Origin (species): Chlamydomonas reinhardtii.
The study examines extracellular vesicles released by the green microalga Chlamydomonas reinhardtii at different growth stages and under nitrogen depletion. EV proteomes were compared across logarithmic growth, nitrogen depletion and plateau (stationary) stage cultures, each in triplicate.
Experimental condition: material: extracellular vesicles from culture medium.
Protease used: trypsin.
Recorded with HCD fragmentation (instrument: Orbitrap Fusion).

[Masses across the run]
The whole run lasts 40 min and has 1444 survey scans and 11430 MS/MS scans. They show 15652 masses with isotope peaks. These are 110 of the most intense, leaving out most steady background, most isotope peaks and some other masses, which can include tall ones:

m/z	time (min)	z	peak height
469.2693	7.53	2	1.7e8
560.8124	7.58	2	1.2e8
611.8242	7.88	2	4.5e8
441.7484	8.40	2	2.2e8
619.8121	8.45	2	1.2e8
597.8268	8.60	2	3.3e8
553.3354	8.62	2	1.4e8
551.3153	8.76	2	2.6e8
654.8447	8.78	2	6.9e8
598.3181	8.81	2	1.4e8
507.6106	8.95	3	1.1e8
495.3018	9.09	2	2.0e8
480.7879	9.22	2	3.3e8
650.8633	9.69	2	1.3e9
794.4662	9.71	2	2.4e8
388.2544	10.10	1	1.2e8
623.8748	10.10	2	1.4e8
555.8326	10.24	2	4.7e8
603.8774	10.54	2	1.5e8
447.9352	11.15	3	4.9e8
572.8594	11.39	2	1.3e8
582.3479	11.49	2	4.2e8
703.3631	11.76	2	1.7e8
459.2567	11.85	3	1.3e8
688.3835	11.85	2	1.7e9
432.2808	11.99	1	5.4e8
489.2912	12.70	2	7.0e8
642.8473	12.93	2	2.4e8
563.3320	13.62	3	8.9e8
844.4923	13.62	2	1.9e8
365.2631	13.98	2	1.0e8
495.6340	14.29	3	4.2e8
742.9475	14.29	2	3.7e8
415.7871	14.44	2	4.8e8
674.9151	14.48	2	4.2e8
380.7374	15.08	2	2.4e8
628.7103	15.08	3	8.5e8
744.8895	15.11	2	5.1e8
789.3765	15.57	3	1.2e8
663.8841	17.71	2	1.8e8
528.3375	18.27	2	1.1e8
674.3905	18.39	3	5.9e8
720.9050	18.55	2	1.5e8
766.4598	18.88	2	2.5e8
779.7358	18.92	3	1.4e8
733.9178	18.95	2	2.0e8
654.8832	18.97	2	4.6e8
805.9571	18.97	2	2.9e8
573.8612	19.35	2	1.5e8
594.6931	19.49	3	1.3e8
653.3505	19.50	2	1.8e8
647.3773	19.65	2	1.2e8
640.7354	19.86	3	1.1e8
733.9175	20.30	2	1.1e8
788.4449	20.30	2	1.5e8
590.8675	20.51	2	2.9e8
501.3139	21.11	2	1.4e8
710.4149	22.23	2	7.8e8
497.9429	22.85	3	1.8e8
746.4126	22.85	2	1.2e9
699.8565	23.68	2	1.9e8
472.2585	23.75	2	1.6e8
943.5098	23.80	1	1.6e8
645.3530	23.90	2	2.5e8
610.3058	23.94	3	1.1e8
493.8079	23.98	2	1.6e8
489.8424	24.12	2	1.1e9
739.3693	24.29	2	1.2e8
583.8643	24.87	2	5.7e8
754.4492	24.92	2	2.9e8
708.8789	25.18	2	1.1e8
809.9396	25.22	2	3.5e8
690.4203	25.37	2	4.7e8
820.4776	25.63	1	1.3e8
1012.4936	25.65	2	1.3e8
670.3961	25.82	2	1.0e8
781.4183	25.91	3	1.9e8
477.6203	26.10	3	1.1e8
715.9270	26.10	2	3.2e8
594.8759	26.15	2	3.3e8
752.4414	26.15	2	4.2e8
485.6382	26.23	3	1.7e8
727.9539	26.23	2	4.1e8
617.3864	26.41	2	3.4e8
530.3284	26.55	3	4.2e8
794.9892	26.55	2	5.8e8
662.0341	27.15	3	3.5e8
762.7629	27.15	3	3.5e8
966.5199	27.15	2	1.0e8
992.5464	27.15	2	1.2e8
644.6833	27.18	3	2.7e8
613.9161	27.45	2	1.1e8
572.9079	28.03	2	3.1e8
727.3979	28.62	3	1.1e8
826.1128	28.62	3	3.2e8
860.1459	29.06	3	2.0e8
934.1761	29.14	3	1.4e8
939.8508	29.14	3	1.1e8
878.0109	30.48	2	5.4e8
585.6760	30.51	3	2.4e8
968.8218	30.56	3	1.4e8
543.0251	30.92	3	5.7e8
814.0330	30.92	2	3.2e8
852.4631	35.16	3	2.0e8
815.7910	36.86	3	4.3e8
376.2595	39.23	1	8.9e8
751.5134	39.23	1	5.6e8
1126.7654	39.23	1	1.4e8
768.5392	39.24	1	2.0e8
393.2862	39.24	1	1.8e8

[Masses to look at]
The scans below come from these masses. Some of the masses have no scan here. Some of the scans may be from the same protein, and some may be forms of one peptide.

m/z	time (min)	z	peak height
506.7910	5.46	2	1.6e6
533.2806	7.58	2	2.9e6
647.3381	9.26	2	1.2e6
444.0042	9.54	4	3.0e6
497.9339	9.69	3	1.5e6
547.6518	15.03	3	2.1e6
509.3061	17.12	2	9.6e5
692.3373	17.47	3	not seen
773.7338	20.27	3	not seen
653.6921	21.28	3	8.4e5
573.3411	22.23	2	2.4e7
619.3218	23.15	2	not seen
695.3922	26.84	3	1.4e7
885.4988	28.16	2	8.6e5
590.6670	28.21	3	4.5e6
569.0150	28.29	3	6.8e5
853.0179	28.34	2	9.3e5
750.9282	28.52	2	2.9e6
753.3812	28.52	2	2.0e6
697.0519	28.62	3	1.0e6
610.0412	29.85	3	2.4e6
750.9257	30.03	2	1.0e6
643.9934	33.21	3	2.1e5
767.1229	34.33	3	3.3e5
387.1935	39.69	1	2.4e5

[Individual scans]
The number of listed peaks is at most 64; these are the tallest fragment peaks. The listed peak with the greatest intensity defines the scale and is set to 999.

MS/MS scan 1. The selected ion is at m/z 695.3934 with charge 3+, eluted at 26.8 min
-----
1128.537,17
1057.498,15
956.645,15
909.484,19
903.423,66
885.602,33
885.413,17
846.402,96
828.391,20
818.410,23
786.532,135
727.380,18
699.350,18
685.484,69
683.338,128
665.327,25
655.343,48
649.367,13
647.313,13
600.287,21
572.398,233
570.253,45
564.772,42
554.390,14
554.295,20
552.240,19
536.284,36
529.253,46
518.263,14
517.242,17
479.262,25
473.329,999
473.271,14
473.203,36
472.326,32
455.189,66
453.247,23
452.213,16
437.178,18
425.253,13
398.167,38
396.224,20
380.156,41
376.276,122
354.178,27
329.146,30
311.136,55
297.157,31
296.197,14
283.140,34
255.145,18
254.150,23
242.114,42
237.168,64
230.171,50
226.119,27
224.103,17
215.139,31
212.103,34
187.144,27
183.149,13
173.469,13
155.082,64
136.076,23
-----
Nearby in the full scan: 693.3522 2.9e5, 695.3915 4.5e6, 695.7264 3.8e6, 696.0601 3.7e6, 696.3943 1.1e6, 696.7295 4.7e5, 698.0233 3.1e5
Marked peaks: no ion series assigned
ID: no reliable match

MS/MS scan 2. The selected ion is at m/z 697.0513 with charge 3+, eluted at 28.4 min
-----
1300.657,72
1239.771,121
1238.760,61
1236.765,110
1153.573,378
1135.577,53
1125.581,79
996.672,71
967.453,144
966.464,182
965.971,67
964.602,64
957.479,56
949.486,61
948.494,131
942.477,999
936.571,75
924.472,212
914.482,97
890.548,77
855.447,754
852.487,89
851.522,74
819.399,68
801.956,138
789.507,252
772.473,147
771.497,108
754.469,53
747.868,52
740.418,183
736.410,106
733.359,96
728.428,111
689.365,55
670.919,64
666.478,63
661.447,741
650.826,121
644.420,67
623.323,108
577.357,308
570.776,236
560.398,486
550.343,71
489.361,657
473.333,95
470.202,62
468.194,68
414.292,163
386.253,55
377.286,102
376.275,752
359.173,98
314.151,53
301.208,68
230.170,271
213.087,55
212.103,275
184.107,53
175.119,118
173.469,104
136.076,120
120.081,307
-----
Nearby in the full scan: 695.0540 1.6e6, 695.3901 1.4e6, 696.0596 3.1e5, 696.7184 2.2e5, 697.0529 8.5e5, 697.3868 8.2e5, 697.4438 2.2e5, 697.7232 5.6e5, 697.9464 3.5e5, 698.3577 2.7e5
Marked peaks:
376.275 → y(1) +K(tmt)
489.361 → y(2) +L
560.398 → y(3) +A
661.447 → y(4) +T
789.507 → y(5) +Q
936.571 → y(6) +F
301.208 → b(1) +(tmt)-A
414.292 → b(2) +I
577.357 → b(3) +Y
740.418 → b(4) +Y
855.447 → b(5) +D
942.477 → b(6) +S
1153.573 → b(8) +PN
644.420 → y(4)-NH3
771.497 → y(5)-H2O
772.473 → y(5)-NH3
386.253 → y(5)-H2O 2+
924.472 → b(6)-H2O
914.482 → a(6)
1125.581 → a(8)
184.107 → int. PN-CO
212.103 → int. PN
359.173 → int. PNF
120.081 → Imm-F
136.076 → Imm-Y
230.170 → tag ion
ID: (tmt)-AIYYDSPNFQTALK(tmt), firm, 99%

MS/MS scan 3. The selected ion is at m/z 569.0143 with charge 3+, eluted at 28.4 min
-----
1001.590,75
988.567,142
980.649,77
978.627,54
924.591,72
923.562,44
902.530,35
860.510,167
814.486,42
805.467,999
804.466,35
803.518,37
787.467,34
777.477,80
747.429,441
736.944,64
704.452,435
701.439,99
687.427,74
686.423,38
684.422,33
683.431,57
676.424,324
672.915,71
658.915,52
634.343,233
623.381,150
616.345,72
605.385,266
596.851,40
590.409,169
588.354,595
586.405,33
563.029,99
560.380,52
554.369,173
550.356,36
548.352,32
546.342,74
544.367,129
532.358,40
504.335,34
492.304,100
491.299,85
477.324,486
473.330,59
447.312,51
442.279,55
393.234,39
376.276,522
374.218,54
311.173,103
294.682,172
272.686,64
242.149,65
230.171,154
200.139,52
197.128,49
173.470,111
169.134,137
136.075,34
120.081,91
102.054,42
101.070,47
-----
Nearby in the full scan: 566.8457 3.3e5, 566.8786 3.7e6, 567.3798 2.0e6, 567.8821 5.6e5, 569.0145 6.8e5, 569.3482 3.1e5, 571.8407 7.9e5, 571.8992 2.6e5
Marked peaks:
376.276 → y(1) +K(tmt)
477.324 → y(2) +T
590.409 → y(3) +L
704.452 → y(4) +N
803.518 → y(5) +V
393.234 → b(1) +(tmt)-Y
492.304 → b(2) +V
605.385 → b(3) +L
676.424 → b(4) +A
805.467 → b(5) +E
1001.590 → b(7) +PV
687.427 → y(4)-NH3
442.279 → y(6)-NH3 2+
777.477 → a(5)
169.134 → int. PV-CO
197.128 → int. PV
311.173 → int. PVN
102.054 → Imm-E
136.075 → Imm-Y
230.171 → tag ion
ID: (tmt)-YVLAEPVNLTK(tmt), firm, 99%

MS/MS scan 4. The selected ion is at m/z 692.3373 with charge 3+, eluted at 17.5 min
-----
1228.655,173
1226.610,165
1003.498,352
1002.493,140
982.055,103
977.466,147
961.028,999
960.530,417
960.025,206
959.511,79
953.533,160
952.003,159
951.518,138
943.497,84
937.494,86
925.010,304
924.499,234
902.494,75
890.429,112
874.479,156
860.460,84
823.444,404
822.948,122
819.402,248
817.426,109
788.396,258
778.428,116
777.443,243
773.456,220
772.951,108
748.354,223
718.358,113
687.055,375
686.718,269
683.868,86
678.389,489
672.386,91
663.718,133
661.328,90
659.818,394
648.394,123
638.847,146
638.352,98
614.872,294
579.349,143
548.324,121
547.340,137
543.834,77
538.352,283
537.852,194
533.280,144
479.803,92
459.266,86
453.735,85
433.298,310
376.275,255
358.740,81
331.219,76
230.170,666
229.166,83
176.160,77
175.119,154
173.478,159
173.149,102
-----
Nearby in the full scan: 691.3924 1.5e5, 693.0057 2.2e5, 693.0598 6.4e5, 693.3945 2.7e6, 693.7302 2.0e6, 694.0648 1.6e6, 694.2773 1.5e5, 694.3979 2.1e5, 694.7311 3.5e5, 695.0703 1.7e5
Marked peaks:
175.119 → y(1) +R
459.266 → y(5)
661.328 → y(7) +SD
748.354 → y(8) +S
819.402 → y(9) +A
890.429 → y(10) +A
977.466 → y(11) +S
547.340 → b(3) +(tmt)-LGF
648.394 → b(4) +T
777.443 → b(5) +E
230.170 → tag ion
ID: (tmt)-LGFTEM(ox)SSSAASSDAAAAR, good, 90%

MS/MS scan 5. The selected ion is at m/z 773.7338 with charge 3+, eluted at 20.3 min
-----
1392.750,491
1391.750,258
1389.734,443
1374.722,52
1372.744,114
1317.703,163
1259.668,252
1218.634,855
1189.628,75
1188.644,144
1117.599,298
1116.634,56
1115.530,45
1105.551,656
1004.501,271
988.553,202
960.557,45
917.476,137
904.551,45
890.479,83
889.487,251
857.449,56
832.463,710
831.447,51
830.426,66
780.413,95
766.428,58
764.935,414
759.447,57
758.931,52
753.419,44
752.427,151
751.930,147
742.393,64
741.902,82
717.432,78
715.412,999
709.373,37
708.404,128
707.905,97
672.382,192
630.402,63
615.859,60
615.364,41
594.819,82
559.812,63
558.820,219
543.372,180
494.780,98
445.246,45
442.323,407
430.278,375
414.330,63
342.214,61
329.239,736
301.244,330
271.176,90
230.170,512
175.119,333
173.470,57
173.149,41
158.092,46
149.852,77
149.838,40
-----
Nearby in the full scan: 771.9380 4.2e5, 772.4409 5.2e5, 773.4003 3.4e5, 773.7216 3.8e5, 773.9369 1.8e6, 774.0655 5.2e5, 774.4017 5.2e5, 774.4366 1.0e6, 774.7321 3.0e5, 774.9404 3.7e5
Marked peaks: no ion series assigned
ID: unassigned
Some peaks fit a peptide that may have been co-isolated: (tmt)-VITSSDGVEAAIR, charge 2, m/z 773.94; its peaks: y(1) 175.119, y(4) 430.278, b(2) 442.323, b(3) 543.372, b(4) 630.402, y(7) 715.412, b(5) 717.432, b(6) 832.463, b(7) 889.487, b(8) 988.553, y(10) 1004.501, y(11) 1105.551, b(9) 1117.599, y(12) 1218.634, b(11) 1259.668, b(12) 1372.744

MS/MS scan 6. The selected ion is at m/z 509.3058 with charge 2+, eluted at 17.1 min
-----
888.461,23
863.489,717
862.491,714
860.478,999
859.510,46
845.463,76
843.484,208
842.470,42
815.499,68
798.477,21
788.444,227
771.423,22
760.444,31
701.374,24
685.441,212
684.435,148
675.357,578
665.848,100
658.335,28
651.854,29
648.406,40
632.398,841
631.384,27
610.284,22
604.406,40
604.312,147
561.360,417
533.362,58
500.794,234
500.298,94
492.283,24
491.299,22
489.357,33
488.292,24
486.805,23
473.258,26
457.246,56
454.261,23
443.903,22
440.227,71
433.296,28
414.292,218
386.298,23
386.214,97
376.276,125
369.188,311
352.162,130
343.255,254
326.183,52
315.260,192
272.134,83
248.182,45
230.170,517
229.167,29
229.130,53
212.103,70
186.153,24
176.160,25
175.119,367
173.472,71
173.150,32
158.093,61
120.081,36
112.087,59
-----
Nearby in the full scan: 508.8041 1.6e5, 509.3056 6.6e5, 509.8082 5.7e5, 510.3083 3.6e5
Marked peaks:
175.119 → y(1) +R
386.214 → y(3) +PN
229.130 → y(4) 2+ +A
675.357 → y(6) +AF
343.255 → b(1) +(tmt)-I
414.292 → b(2) +A
561.360 → b(3) +F
632.398 → b(4) +A
158.093 → y(1)-NH3
272.134 → y(2)-NH3
369.188 → y(3)-NH3
440.227 → y(4)-NH3
658.335 → y(6)-NH3
315.260 → a(1)
386.298 → a(2)
533.362 → a(3)
604.406 → a(4)
500.298 → p-H2O 2+
500.794 → p-NH3 2+
212.103 → int. PN
112.087 → Imm-R-NH3
120.081 → Imm-F
230.170 → tag ion
ID: (tmt)-IAFAPNR, firm, 98%

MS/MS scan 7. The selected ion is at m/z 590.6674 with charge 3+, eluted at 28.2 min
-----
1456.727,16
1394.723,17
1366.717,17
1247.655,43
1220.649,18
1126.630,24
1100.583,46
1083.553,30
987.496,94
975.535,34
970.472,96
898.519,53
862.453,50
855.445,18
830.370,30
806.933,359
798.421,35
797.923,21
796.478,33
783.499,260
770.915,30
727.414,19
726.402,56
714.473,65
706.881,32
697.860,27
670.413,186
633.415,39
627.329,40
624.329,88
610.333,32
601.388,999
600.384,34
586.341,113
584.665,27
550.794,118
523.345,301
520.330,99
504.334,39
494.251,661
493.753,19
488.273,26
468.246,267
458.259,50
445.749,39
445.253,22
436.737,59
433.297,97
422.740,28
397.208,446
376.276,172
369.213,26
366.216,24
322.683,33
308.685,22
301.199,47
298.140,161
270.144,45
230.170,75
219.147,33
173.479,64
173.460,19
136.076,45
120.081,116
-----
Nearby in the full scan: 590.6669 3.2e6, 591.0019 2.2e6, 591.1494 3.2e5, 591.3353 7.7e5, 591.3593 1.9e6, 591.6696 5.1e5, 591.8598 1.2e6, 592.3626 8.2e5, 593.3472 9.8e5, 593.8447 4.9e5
Marked peaks:
376.276 → y(1) +K(tmt)
523.345 → y(2) +F
670.413 → y(3) +F
783.499 → y(4) +L
898.519 → y(5) +D
1126.630 → y(7) +VE
322.683 → b(3) 2+ +(tmt)-ERE
436.737 → b(5) 2+ +VE
987.496 → b(6) +D
494.251 → b(6) 2+
1100.583 → b(7) +L
550.794 → b(7) 2+
1247.655 → b(8) +F
624.329 → b(8) 2+
1394.723 → b(9) +F
697.860 → b(9) 2+
627.329 → b(3)-NH3
726.402 → b(4)-NH3
855.445 → b(5)-NH3
970.472 → b(6)-NH3
1083.553 → b(7)-NH3
1366.717 → a(9)
584.665 → p-H2O 3+
120.081 → Imm-F
230.170 → tag ion
ID: (tmt)-EREVEDLFFK(tmt), good, 90% / (tmt)-REEVEDLFFK(tmt), speculative, 10%
These differ by one swap of neighbours.

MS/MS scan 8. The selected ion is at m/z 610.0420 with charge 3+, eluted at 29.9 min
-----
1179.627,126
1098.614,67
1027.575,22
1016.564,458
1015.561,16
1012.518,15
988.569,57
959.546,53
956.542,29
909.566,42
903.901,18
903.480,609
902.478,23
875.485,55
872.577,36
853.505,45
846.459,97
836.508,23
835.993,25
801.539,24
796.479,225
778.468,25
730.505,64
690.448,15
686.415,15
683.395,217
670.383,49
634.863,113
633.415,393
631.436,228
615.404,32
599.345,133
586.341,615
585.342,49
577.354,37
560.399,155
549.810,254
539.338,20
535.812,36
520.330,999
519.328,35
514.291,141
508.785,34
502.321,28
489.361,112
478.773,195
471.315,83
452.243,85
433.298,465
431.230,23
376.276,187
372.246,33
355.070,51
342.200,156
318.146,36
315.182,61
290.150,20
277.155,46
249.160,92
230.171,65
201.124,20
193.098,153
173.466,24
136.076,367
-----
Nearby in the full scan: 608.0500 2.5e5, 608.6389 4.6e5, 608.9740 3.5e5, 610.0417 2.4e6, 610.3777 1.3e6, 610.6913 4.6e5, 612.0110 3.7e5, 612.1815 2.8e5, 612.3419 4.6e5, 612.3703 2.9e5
Marked peaks:
376.276 → y(1) +K(tmt)
489.361 → y(2) +L
560.399 → y(3) +A
631.436 → y(4) +A
730.505 → y(5) +V
801.539 → y(6) +A
872.577 → y(7) +A
315.182 → b(3) 2+ +(tmt)-RQD
956.542 → b(6) +VLD
478.773 → b(6) 2+
1027.575 → b(7) +A
514.291 → b(7) 2+
1098.614 → b(8) +A
549.810 → b(8) 2+
599.345 → b(9) 2+ +V
634.863 → b(10) 2+ +A
670.383 → b(11) 2+ +A
230.171 → tag ion
ID: (tmt)-RQDVLDAAVAALK(tmt), firm, 99%

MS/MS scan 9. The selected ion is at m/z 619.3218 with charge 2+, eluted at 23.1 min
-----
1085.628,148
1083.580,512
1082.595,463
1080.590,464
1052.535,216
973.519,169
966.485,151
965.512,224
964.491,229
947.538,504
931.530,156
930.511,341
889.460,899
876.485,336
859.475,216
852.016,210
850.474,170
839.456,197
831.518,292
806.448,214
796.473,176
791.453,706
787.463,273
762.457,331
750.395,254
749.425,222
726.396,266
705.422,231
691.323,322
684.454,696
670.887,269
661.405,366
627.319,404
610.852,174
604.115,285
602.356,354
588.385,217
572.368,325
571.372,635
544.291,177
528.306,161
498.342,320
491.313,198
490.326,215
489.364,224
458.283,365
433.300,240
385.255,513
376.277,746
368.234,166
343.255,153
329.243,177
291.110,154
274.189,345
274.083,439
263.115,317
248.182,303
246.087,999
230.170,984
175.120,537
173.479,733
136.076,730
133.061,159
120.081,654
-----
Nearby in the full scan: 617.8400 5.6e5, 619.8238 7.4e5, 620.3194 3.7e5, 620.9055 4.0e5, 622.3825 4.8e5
Marked peaks: no ion series assigned
ID: not identified

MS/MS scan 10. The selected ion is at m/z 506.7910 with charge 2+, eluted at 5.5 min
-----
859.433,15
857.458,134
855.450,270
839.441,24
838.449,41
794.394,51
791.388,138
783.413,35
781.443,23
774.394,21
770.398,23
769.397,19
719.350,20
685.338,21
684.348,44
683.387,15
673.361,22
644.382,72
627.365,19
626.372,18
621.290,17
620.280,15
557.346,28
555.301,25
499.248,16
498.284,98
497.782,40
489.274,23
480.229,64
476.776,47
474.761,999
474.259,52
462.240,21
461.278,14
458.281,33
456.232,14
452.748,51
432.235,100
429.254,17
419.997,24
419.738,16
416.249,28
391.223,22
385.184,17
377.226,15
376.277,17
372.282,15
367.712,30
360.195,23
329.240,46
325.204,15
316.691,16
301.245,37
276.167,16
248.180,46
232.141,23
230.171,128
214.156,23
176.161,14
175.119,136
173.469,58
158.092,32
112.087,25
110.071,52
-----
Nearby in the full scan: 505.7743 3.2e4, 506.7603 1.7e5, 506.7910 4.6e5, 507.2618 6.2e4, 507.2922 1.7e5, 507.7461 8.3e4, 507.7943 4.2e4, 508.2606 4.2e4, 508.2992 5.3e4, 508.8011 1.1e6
Marked peaks:
175.119 → y(1) +R
232.141 → y(2) +G
456.232 → y(4) +SH
555.301 → y(5) +V
684.348 → y(6) +E
329.240 → b(1) +(tmt)-V
458.281 → b(2) +E
557.346 → b(3) +V
644.382 → b(4) +S
781.443 → b(5) +H
391.223 → b(5) 2+
419.738 → b(6) 2+ +G
158.092 → y(1)-NH3
626.372 → b(4)-H2O
301.245 → a(1)
497.782 → p-H2O 2+
498.284 → p-NH3 2+
110.071 → Imm-H
112.087 → Imm-R-NH3
230.171 → tag ion
ID: (tmt)-VEVSHGR, firm, 99%

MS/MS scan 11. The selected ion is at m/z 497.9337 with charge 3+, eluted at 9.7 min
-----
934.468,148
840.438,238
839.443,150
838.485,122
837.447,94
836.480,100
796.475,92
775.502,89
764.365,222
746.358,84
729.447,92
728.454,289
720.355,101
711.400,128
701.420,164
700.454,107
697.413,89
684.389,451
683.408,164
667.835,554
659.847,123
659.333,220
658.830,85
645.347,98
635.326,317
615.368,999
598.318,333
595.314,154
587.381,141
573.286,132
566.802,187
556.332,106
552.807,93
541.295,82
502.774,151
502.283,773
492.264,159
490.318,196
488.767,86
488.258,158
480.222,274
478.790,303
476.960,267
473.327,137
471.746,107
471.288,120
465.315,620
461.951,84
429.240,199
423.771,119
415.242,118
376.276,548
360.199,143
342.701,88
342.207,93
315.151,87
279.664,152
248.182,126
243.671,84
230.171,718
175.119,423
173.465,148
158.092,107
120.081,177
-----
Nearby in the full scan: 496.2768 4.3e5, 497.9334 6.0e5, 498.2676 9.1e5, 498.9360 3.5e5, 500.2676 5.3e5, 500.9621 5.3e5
Marked peaks:
175.119 → y(1) +R
360.199 → y(3) +GQ
488.258 → y(4) +Q
635.326 → y(5) +F
764.365 → y(6) +E
934.468 → y(8) +GI
279.664 → b(3) 2+ +(tmt)-GRD
429.240 → b(6) 2+ +GIE
502.774 → b(7) 2+ +F
566.802 → b(8) 2+ +Q
595.314 → b(9) 2+ +G
158.092 → y(1)-NH3
746.358 → y(6)-H2O
541.295 → b(3)-NH3
598.318 → b(4)-NH3
711.400 → b(5)-NH3
840.438 → b(6)-NH3
492.264 → p-NH3 3+
120.081 → Imm-F
230.171 → tag ion
ID: (tmt)-GRDGIEFQGQR, firm, 99%

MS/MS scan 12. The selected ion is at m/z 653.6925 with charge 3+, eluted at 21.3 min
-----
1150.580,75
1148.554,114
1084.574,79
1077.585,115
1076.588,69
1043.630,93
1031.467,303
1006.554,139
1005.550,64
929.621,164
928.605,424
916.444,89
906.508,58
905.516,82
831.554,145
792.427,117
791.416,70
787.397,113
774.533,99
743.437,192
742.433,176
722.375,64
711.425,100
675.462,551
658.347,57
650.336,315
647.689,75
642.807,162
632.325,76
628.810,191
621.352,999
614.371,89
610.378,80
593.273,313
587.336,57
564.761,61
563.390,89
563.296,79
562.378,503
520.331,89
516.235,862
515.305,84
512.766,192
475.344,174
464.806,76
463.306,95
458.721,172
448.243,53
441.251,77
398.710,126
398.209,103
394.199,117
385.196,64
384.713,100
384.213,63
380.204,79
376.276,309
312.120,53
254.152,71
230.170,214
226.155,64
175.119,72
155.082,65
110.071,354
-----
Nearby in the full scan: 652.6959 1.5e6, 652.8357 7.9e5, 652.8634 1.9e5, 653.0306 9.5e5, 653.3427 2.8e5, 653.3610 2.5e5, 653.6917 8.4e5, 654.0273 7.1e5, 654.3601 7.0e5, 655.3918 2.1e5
Marked peaks:
376.276 → y(1) +K(tmt)
475.344 → y(2) +V
562.378 → y(3) +S
675.462 → y(4) +L
774.533 → y(5) +V
831.554 → y(6) +G
928.605 → y(7) +P
464.806 → y(7) 2+
1043.630 → y(8) +D
650.336 → b(4)
787.397 → b(5) +H
394.199 → b(5) 2+
916.444 → b(6) +E
458.721 → b(6) 2+
1031.467 → b(7) +D
516.235 → b(7) 2+
564.761 → b(8) 2+ +P
593.273 → b(9) 2+ +G
642.807 → b(10) 2+ +V
632.325 → b(4)-H2O
385.196 → b(5)-H2O 2+
647.689 → p-H2O 3+
155.082 → int. PG
254.152 → int. PGV
110.071 → Imm-H
230.170 → tag ion
ID: (tmt)-DFASHEDPGVLSVK(tmt), firm, 99%

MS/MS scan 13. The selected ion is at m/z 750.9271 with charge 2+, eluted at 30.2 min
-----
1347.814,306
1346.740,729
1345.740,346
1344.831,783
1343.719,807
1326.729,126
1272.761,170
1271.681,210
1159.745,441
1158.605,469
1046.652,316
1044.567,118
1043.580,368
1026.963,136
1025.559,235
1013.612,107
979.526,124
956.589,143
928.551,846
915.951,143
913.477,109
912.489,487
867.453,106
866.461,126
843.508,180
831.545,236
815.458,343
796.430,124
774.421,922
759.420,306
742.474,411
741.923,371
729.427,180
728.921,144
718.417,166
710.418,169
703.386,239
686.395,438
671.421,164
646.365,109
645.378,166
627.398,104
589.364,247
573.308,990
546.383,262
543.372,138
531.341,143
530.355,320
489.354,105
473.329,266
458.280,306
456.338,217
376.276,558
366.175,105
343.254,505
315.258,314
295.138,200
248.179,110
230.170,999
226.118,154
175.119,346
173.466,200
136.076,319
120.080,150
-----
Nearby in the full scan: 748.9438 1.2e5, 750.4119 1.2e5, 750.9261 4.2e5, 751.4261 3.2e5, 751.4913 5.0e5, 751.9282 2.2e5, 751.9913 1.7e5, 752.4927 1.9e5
Marked peaks:
175.119 → y(1) +R
589.364 → y(5)
718.417 → y(6) +E
815.458 → y(7) +P
928.551 → y(8) +L
1043.580 → y(9) +D
1158.605 → y(10) +N(deam)
343.254 → b(1) +(tmt)-I
458.280 → b(2) +N(deam)
573.308 → b(3) +D
686.395 → b(4) +L
912.489 → b(6) +PE
1025.559 → b(7) +L
1326.729 → b(10) +STL
315.258 → a(1)
741.923 → p-H2O 2+
230.170 → tag ion
ID: (tmt)-IN(deam)DLPELSTLR, firm, 99%

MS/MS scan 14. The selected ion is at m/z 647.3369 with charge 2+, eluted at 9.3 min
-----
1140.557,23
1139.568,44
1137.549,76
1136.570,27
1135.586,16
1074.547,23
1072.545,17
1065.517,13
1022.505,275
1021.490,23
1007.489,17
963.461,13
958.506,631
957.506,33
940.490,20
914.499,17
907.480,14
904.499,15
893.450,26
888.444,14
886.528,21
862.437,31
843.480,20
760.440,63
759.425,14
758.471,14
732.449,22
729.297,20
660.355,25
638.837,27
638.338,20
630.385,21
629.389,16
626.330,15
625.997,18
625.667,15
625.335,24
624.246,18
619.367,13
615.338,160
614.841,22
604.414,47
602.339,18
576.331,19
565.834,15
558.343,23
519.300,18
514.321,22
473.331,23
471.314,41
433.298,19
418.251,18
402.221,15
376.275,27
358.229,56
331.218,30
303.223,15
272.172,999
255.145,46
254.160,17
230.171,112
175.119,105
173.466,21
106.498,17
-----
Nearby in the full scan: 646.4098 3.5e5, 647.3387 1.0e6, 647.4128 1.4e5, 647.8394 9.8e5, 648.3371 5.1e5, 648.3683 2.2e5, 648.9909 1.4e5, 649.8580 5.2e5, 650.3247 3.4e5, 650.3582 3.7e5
Marked peaks:
175.119 → y(1) +R
272.172 → y(2) +P
963.461 → y(9)
331.218 → b(1) +(tmt)-T
418.251 → b(2) +S
519.300 → b(3) +T
760.440 → b(6) +GAL
907.480 → b(7) +M(ox)
1022.505 → b(8) +D
254.160 → y(2)-H2O
255.145 → y(2)-NH3
843.480 → b(7)-CH4SO
958.506 → b(8)-CH4SO
303.223 → a(1)
732.449 → a(6)
615.338 → p-CH4SO 2+
638.338 → p-H2O 2+
230.171 → tag ion
638.837 → p-H2O 2+ isotope
ID: (tmt)-TSTGALM(ox)DPR, good, 90%

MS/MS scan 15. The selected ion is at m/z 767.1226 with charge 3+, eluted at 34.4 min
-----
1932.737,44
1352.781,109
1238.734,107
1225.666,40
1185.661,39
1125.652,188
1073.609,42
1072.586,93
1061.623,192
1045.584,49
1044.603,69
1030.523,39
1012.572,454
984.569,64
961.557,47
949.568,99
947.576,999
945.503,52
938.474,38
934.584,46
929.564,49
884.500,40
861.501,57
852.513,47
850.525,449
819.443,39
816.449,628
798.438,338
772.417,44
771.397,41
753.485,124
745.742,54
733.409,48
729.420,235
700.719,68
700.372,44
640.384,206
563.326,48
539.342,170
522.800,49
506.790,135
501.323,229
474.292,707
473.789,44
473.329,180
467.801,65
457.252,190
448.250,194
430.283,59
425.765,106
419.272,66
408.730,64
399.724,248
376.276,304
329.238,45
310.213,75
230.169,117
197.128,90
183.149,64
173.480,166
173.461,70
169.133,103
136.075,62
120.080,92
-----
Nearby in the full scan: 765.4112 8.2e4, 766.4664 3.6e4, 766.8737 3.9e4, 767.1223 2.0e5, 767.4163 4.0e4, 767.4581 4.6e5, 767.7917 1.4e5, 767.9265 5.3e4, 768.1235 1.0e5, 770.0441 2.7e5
Marked peaks:
376.276 → y(1) +K(tmt)
539.342 → y(2) +Y
640.384 → y(3) +T
850.525 → y(5) +PL
425.765 → y(5) 2+
947.576 → y(6) +P
474.292 → y(6) 2+
1061.623 → y(7) +N
329.238 → b(1) +(tmt)-V
430.283 → b(2) +T
501.323 → b(3) +A
729.420 → b(5) +PM
816.449 → b(6) +S
1012.572 → b(8) +PV
1125.652 → b(9) +L
1238.734 → b(10) +L
1352.781 → b(11) +N
929.564 → y(6)-H2O
522.800 → y(7)-NH3 2+
798.438 → b(6)-H2O
473.329 → a(3)
984.569 → a(8)
169.133 → int. PV-CO
197.128 → int. PV
310.213 → int. PVL
136.075 → Imm-Y
230.169 → tag ion
ID: (tmt)-VTAPMSPVLLNPPLTYK(tmt), firm, 99%

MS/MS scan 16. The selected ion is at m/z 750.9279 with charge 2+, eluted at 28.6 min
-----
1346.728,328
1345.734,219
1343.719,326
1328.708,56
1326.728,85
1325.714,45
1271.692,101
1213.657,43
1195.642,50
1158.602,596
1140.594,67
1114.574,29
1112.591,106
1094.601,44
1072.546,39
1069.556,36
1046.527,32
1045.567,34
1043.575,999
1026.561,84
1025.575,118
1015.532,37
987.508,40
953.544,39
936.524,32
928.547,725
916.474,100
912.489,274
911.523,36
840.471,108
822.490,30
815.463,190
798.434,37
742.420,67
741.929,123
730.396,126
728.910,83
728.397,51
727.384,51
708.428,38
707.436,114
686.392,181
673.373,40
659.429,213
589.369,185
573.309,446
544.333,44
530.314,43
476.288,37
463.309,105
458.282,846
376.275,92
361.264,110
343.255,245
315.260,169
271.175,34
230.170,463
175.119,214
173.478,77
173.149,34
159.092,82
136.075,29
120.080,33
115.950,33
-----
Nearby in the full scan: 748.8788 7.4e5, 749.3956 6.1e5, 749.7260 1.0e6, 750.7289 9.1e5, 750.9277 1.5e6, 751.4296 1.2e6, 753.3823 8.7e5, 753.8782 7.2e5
Same precursor as scan 13, but 2 min earlier. The peaks in common include that scan's b(7), b(10), y(1), y(5), y(7), y(8), y(9) and y(10).
Marked peaks:
175.119 → y(1) +R
476.288 → y(4) +STL
589.369 → y(5) +L
815.463 → y(7) +PE
928.547 → y(8) +L
1043.575 → y(9) +D
1158.602 → y(10) +N(deam)
343.255 → b(1) +(tmt)-I
458.282 → b(2) +N(deam)
573.309 → b(3) +D
686.392 → b(4) +L
912.489 → b(6) +PE
1025.575 → b(7) +L
1213.657 → b(9) +ST
1326.728 → b(10) +L
271.175 → y(2)-NH3
798.434 → y(7)-NH3
911.523 → y(8)-NH3
1140.594 → y(10)-H2O
1094.601 → b(8)-H2O
1195.642 → b(9)-H2O
315.260 → a(1)
741.929 → p-H2O 2+
742.420 → p-NH3 2+
230.170 → tag ion
ID: (tmt)-IN(deam)DLPELSTLR, firm, 99%

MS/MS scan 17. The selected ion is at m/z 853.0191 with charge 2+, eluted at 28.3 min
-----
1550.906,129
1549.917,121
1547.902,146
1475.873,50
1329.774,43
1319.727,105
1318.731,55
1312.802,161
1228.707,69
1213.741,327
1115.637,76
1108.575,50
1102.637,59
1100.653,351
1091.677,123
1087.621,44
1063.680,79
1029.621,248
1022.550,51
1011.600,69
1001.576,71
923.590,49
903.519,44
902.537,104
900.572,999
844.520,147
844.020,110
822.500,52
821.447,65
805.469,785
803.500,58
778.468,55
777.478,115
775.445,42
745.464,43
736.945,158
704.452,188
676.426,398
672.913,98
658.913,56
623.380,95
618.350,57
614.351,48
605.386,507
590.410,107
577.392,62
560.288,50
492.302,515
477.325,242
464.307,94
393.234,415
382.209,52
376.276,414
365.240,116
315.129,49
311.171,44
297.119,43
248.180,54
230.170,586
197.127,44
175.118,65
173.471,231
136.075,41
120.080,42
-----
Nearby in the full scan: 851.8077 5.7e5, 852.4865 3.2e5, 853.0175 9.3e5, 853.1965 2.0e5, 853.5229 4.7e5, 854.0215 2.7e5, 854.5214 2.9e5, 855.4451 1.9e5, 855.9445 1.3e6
Same neutral mass as scan 3, in a different charge state and at about the same time. Shared peaks include scan 3's b(2), b(3), b(4), b(5), y(1), y(2), y(3) and y(4).
Marked peaks:
376.276 → y(1) +K(tmt)
477.325 → y(2) +T
590.410 → y(3) +L
704.452 → y(4) +N
900.572 → y(6) +PV
1029.621 → y(7) +E
1100.653 → y(8) +A
1213.741 → y(9) +L
1312.802 → y(10) +V
393.234 → b(1) +(tmt)-Y
492.302 → b(2) +V
605.386 → b(3) +L
676.426 → b(4) +A
805.469 → b(5) +E
1115.637 → b(8) +PVN
1228.707 → b(9) +L
1329.774 → b(10) +T
1011.600 → y(7)-H2O
365.240 → a(1)
464.307 → a(2)
577.392 → a(3)
844.020 → p-H2O 2+
197.127 → int. PV
311.171 → int. PVN
136.075 → Imm-Y
230.170 → tag ion
844.520 → p-H2O 2+ isotope
ID: (tmt)-YVLAEPVNLTK(tmt), firm, 99%

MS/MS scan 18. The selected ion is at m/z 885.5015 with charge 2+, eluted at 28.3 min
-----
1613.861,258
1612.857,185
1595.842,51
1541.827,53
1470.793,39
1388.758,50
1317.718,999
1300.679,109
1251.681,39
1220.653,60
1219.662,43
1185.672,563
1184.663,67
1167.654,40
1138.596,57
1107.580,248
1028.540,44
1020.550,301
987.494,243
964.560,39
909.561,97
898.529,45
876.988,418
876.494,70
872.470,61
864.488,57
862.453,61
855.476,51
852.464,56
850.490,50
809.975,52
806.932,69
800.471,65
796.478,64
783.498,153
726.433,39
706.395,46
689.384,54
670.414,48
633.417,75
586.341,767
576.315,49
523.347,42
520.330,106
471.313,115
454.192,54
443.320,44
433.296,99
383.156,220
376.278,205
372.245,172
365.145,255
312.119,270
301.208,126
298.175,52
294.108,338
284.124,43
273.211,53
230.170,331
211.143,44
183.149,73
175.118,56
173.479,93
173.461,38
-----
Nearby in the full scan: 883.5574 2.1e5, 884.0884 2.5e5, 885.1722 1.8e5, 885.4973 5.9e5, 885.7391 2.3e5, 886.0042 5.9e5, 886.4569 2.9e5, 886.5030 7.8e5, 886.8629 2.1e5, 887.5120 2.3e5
The same neutral mass as scan 7, at another charge and at about the same time. Shared peaks include scan 7's b(6), y(1), y(2), y(3), y(4) and y(5).
Marked peaks:
376.278 → y(1) +K(tmt)
523.347 → y(2) +F
670.414 → y(3) +F
783.498 → y(4) +L
898.529 → y(5) +D
706.395 → y(9) 2+
872.470 → b(5)
987.494 → b(6) +D
876.494 → p-H2O 2+
876.988 → p-NH3 2+
230.170 → tag ion
ID: (tmt)-EREVEDLFFK(tmt), good, 90%

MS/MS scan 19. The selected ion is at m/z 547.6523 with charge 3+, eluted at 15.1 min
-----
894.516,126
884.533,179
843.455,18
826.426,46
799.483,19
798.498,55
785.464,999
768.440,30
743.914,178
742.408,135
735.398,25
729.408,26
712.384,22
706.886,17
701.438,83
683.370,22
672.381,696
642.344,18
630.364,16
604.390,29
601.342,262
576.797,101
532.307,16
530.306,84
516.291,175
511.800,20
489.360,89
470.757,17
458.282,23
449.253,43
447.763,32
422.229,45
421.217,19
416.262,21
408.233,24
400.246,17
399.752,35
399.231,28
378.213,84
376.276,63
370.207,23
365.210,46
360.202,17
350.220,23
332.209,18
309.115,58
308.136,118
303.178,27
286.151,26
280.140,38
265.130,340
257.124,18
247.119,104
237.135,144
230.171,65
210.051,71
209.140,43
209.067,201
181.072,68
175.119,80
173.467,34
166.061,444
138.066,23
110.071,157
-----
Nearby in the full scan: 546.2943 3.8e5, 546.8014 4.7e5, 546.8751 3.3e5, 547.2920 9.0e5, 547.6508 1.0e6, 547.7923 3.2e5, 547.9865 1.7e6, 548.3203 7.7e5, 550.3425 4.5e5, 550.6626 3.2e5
Marked peaks:
376.276 → y(1) +K(tmt)
489.360 → y(2) +L
604.390 → y(3) +D
701.438 → y(4) +P
798.498 → y(5) +P
399.752 → y(5) 2+
458.282 → b(2) +(tmt)-ID
729.408 → b(4) +RD
365.210 → b(4) 2+
843.455 → b(5) +N
422.229 → b(5) 2+
470.757 → b(6) 2+ +P
576.797 → b(8) 2+ +PD
894.516 → y(6)-H2O
447.763 → y(6)-H2O 2+
712.384 → b(4)-NH3
826.426 → b(5)-NH3
230.171 → tag ion
ID: (tmt)-IDRDNPPDLK(tmt), good, 90%

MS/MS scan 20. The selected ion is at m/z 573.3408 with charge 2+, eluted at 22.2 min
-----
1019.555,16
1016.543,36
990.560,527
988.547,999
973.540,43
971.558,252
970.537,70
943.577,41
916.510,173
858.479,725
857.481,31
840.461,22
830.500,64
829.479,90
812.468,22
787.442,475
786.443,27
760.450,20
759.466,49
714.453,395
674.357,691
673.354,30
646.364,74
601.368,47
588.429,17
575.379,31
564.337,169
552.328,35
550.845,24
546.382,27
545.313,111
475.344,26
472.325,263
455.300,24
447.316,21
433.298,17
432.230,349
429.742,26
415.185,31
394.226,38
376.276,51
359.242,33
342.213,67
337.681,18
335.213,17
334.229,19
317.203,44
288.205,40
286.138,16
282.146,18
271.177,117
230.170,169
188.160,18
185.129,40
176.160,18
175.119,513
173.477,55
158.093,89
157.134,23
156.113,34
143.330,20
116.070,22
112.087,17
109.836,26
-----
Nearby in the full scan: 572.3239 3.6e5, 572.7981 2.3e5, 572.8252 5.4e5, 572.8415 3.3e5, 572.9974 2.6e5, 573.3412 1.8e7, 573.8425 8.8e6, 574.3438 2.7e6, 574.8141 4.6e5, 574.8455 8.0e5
Marked peaks:
175.119 → y(1) +R
288.205 → y(2) +L
359.242 → y(3) +A
472.325 → y(4) +L
601.368 → y(5) +E
714.453 → y(6) +L
829.479 → y(7) +D
317.203 → b(1) +(tmt)-S
432.230 → b(2) +D
545.313 → b(3) +L
674.357 → b(4) +E
787.442 → b(5) +L
858.479 → b(6) +A
971.558 → b(7) +L
158.093 → y(1)-NH3
271.177 → y(2)-NH3
342.213 → y(3)-NH3
455.300 → y(4)-NH3
840.461 → b(6)-H2O
646.364 → a(4)
564.337 → p-H2O 2+
157.134 → int. LA-CO
185.129 → int. LA
112.087 → Imm-R-NH3
230.170 → tag ion
ID: (tmt)-SDLELALR, firm, 99%

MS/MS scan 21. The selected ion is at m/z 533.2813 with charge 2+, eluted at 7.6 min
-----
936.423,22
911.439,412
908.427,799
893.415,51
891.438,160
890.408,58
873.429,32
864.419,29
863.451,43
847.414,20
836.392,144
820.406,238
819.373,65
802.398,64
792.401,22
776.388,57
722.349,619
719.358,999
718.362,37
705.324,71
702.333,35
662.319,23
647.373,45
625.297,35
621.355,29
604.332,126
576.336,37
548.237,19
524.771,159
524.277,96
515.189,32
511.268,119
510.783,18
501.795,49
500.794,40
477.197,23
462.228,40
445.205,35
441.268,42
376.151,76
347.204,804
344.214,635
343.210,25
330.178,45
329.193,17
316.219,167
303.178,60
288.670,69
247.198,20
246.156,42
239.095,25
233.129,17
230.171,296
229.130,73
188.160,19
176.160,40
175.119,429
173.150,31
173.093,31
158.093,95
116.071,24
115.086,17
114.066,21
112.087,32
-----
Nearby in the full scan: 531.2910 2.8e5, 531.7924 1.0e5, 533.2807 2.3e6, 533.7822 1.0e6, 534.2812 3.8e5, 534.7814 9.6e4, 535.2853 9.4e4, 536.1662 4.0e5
Marked peaks:
175.119 → y(1) +R
246.156 → y(2) +A
347.204 → y(3) +T
462.228 → y(4) +D
625.297 → y(5) +Y
722.349 → y(6) +P
344.214 → b(1) +(tmt)-N
441.268 → b(2) +P
604.332 → b(3) +Y
719.358 → b(4) +D
820.406 → b(5) +T
891.438 → b(6) +A
158.093 → y(1)-NH3
229.130 → y(2)-NH3
329.193 → y(3)-H2O
330.178 → y(3)-NH3
445.205 → y(4)-NH3
705.324 → y(6)-NH3
702.333 → b(4)-NH3
802.398 → b(5)-H2O
873.429 → b(6)-H2O
316.219 → a(1)
576.336 → a(3)
863.451 → a(6)
524.277 → p-H2O 2+
524.771 → p-NH3 2+
173.093 → int. TA
376.151 → int. PYD
477.197 → int. PYDT
548.237 → int. PYDTA
112.087 → Imm-R-NH3
230.171 → tag ion
ID: (tmt)-NPYDTAR, good, 95%

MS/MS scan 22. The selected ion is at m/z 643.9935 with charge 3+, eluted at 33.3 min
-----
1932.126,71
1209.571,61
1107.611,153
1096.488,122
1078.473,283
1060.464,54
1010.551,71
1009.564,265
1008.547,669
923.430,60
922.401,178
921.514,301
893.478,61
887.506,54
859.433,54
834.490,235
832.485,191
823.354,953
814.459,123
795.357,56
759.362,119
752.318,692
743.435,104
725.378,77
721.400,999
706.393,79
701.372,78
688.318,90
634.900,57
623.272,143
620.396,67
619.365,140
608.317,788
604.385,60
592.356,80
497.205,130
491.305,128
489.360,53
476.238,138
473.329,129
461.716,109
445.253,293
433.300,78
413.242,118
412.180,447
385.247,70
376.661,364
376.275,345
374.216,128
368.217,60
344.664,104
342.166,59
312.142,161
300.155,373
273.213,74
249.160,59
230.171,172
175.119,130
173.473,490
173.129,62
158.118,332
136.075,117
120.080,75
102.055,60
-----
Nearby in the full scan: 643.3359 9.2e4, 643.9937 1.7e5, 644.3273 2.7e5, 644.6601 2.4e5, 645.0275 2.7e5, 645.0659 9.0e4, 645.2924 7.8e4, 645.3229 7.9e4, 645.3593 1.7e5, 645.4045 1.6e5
Marked peaks:
175.119 → y(1) +R
374.216 → y(3) +AQ
445.253 → y(4) +A
608.317 → y(5) +Y
721.400 → y(6) +I
834.490 → y(7) +I
921.514 → y(8) +S
1008.547 → y(9) +S
1107.611 → y(10) +V
476.238 → b(2) +(tmt)-DM
623.272 → b(3) +M(ox)
752.318 → b(4) +E
823.354 → b(5) +A
1096.488 → b(8) +VSS
1209.571 → b(9) +I
688.318 → b(4)-CH4SO
1078.473 → b(8)-H2O
795.357 → a(5)
300.155 → int. EAV
102.055 → Imm-E
136.075 → Imm-Y
230.171 → tag ion
ID: (tmt)-DMM(ox)EAVSSIIYAAQR, firm, 98%

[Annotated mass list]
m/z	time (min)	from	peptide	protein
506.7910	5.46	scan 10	(tmt)-VEVSHGR	RRM domain-containing protein (A8HQ72)
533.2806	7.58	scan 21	(tmt)-NPYDTAR	RRM domain-containing protein (A8HQ72)
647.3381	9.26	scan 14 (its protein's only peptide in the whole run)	(tmt)-TSTGALM(ox)DPR	Glycoside hydrolase family 42 N-terminal domain-containing protein (A0A2K3E3L8) (rests on one peptide)
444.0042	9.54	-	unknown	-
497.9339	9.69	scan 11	(tmt)-GRDGIEFQGQR	RRM domain-containing protein (A8HQ72)
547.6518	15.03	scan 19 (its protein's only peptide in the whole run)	(tmt)-IDRDNPPDLK(tmt)	YbaK/aminoacyl-tRNA synthetase-associated domain-containing protein (A0A2K3D9I0) (rests on one peptide)
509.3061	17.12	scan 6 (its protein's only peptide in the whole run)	(tmt)-IAFAPNR	Uncharacterized protein (A8J112) (rests on one peptide)
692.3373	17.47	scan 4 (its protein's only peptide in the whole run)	(tmt)-LGFTEM(ox)SSSAASSDAAAAR	cysteine--tRNA ligase (A0A2K3DWZ7) (rests on one peptide)
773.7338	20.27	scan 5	unknown	-
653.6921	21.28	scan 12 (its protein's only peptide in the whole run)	(tmt)-DFASHEDPGVLSVK(tmt)	Transaldolase (A0A2K3E6V1) (rests on one peptide)
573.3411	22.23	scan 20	(tmt)-SDLELALR	RRM domain-containing protein (A8HQ72)
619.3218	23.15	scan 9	unknown	-
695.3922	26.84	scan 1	unknown	-
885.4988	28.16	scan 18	(tmt)-EREVEDLFFK(tmt)	RRM domain-containing protein (A8HQ72)
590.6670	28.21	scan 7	(tmt)-EREVEDLFFK(tmt)	RRM domain-containing protein (A8HQ72)
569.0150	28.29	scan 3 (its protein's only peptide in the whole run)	(tmt)-YVLAEPVNLTK(tmt)	DC-UbP/UBTD2 N-terminal domain-containing protein (A0A2K3D5C8) (rests on one peptide)
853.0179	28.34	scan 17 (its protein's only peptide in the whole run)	(tmt)-YVLAEPVNLTK(tmt)	DC-UbP/UBTD2 N-terminal domain-containing protein (A0A2K3D5C8) (rests on one peptide)
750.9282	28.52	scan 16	(tmt)-IN(deam)DLPELSTLR	IST1-like protein (A0A2K3DA55)
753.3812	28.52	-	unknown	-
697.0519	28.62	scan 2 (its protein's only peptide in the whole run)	(tmt)-AIYYDSPNFQTALK(tmt)	Uncharacterized protein (A0A2K3DGF2) (rests on one peptide)
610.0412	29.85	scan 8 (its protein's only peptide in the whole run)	(tmt)-RQDVLDAAVAALK(tmt)	2,4-dienoyl-CoA reductase [(3E)-enoyl-CoA-producing] (A0A2K3CR15) (rests on one peptide)
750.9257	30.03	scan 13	(tmt)-IN(deam)DLPELSTLR	IST1-like protein (A0A2K3DA55)
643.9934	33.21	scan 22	(tmt)-DMM(ox)EAVSSIIYAAQR	IST1-like protein (A0A2K3DA55)
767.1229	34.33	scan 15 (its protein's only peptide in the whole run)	(tmt)-VTAPMSPVLLNPPLTYK(tmt)	CHRD domain-containing protein (A0A2K3D4Y5) (rests on one peptide)
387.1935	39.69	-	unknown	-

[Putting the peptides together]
- Scans 7, 10, 11, 18, 20 and 21: 5 peptides of RRM domain-containing protein (CHLRE_01g026450v5, A8HQ72). These scans cover residues 17-26, 61-71, 74-80, 217-224 and 233-239 of its 338 residues.
- Scans 13, 16 and 22: 2 peptides of IST1-like protein (CHLRE_10g435400v5, A0A2K3DA55). These scans cover residues 95-120 of its 454 residues.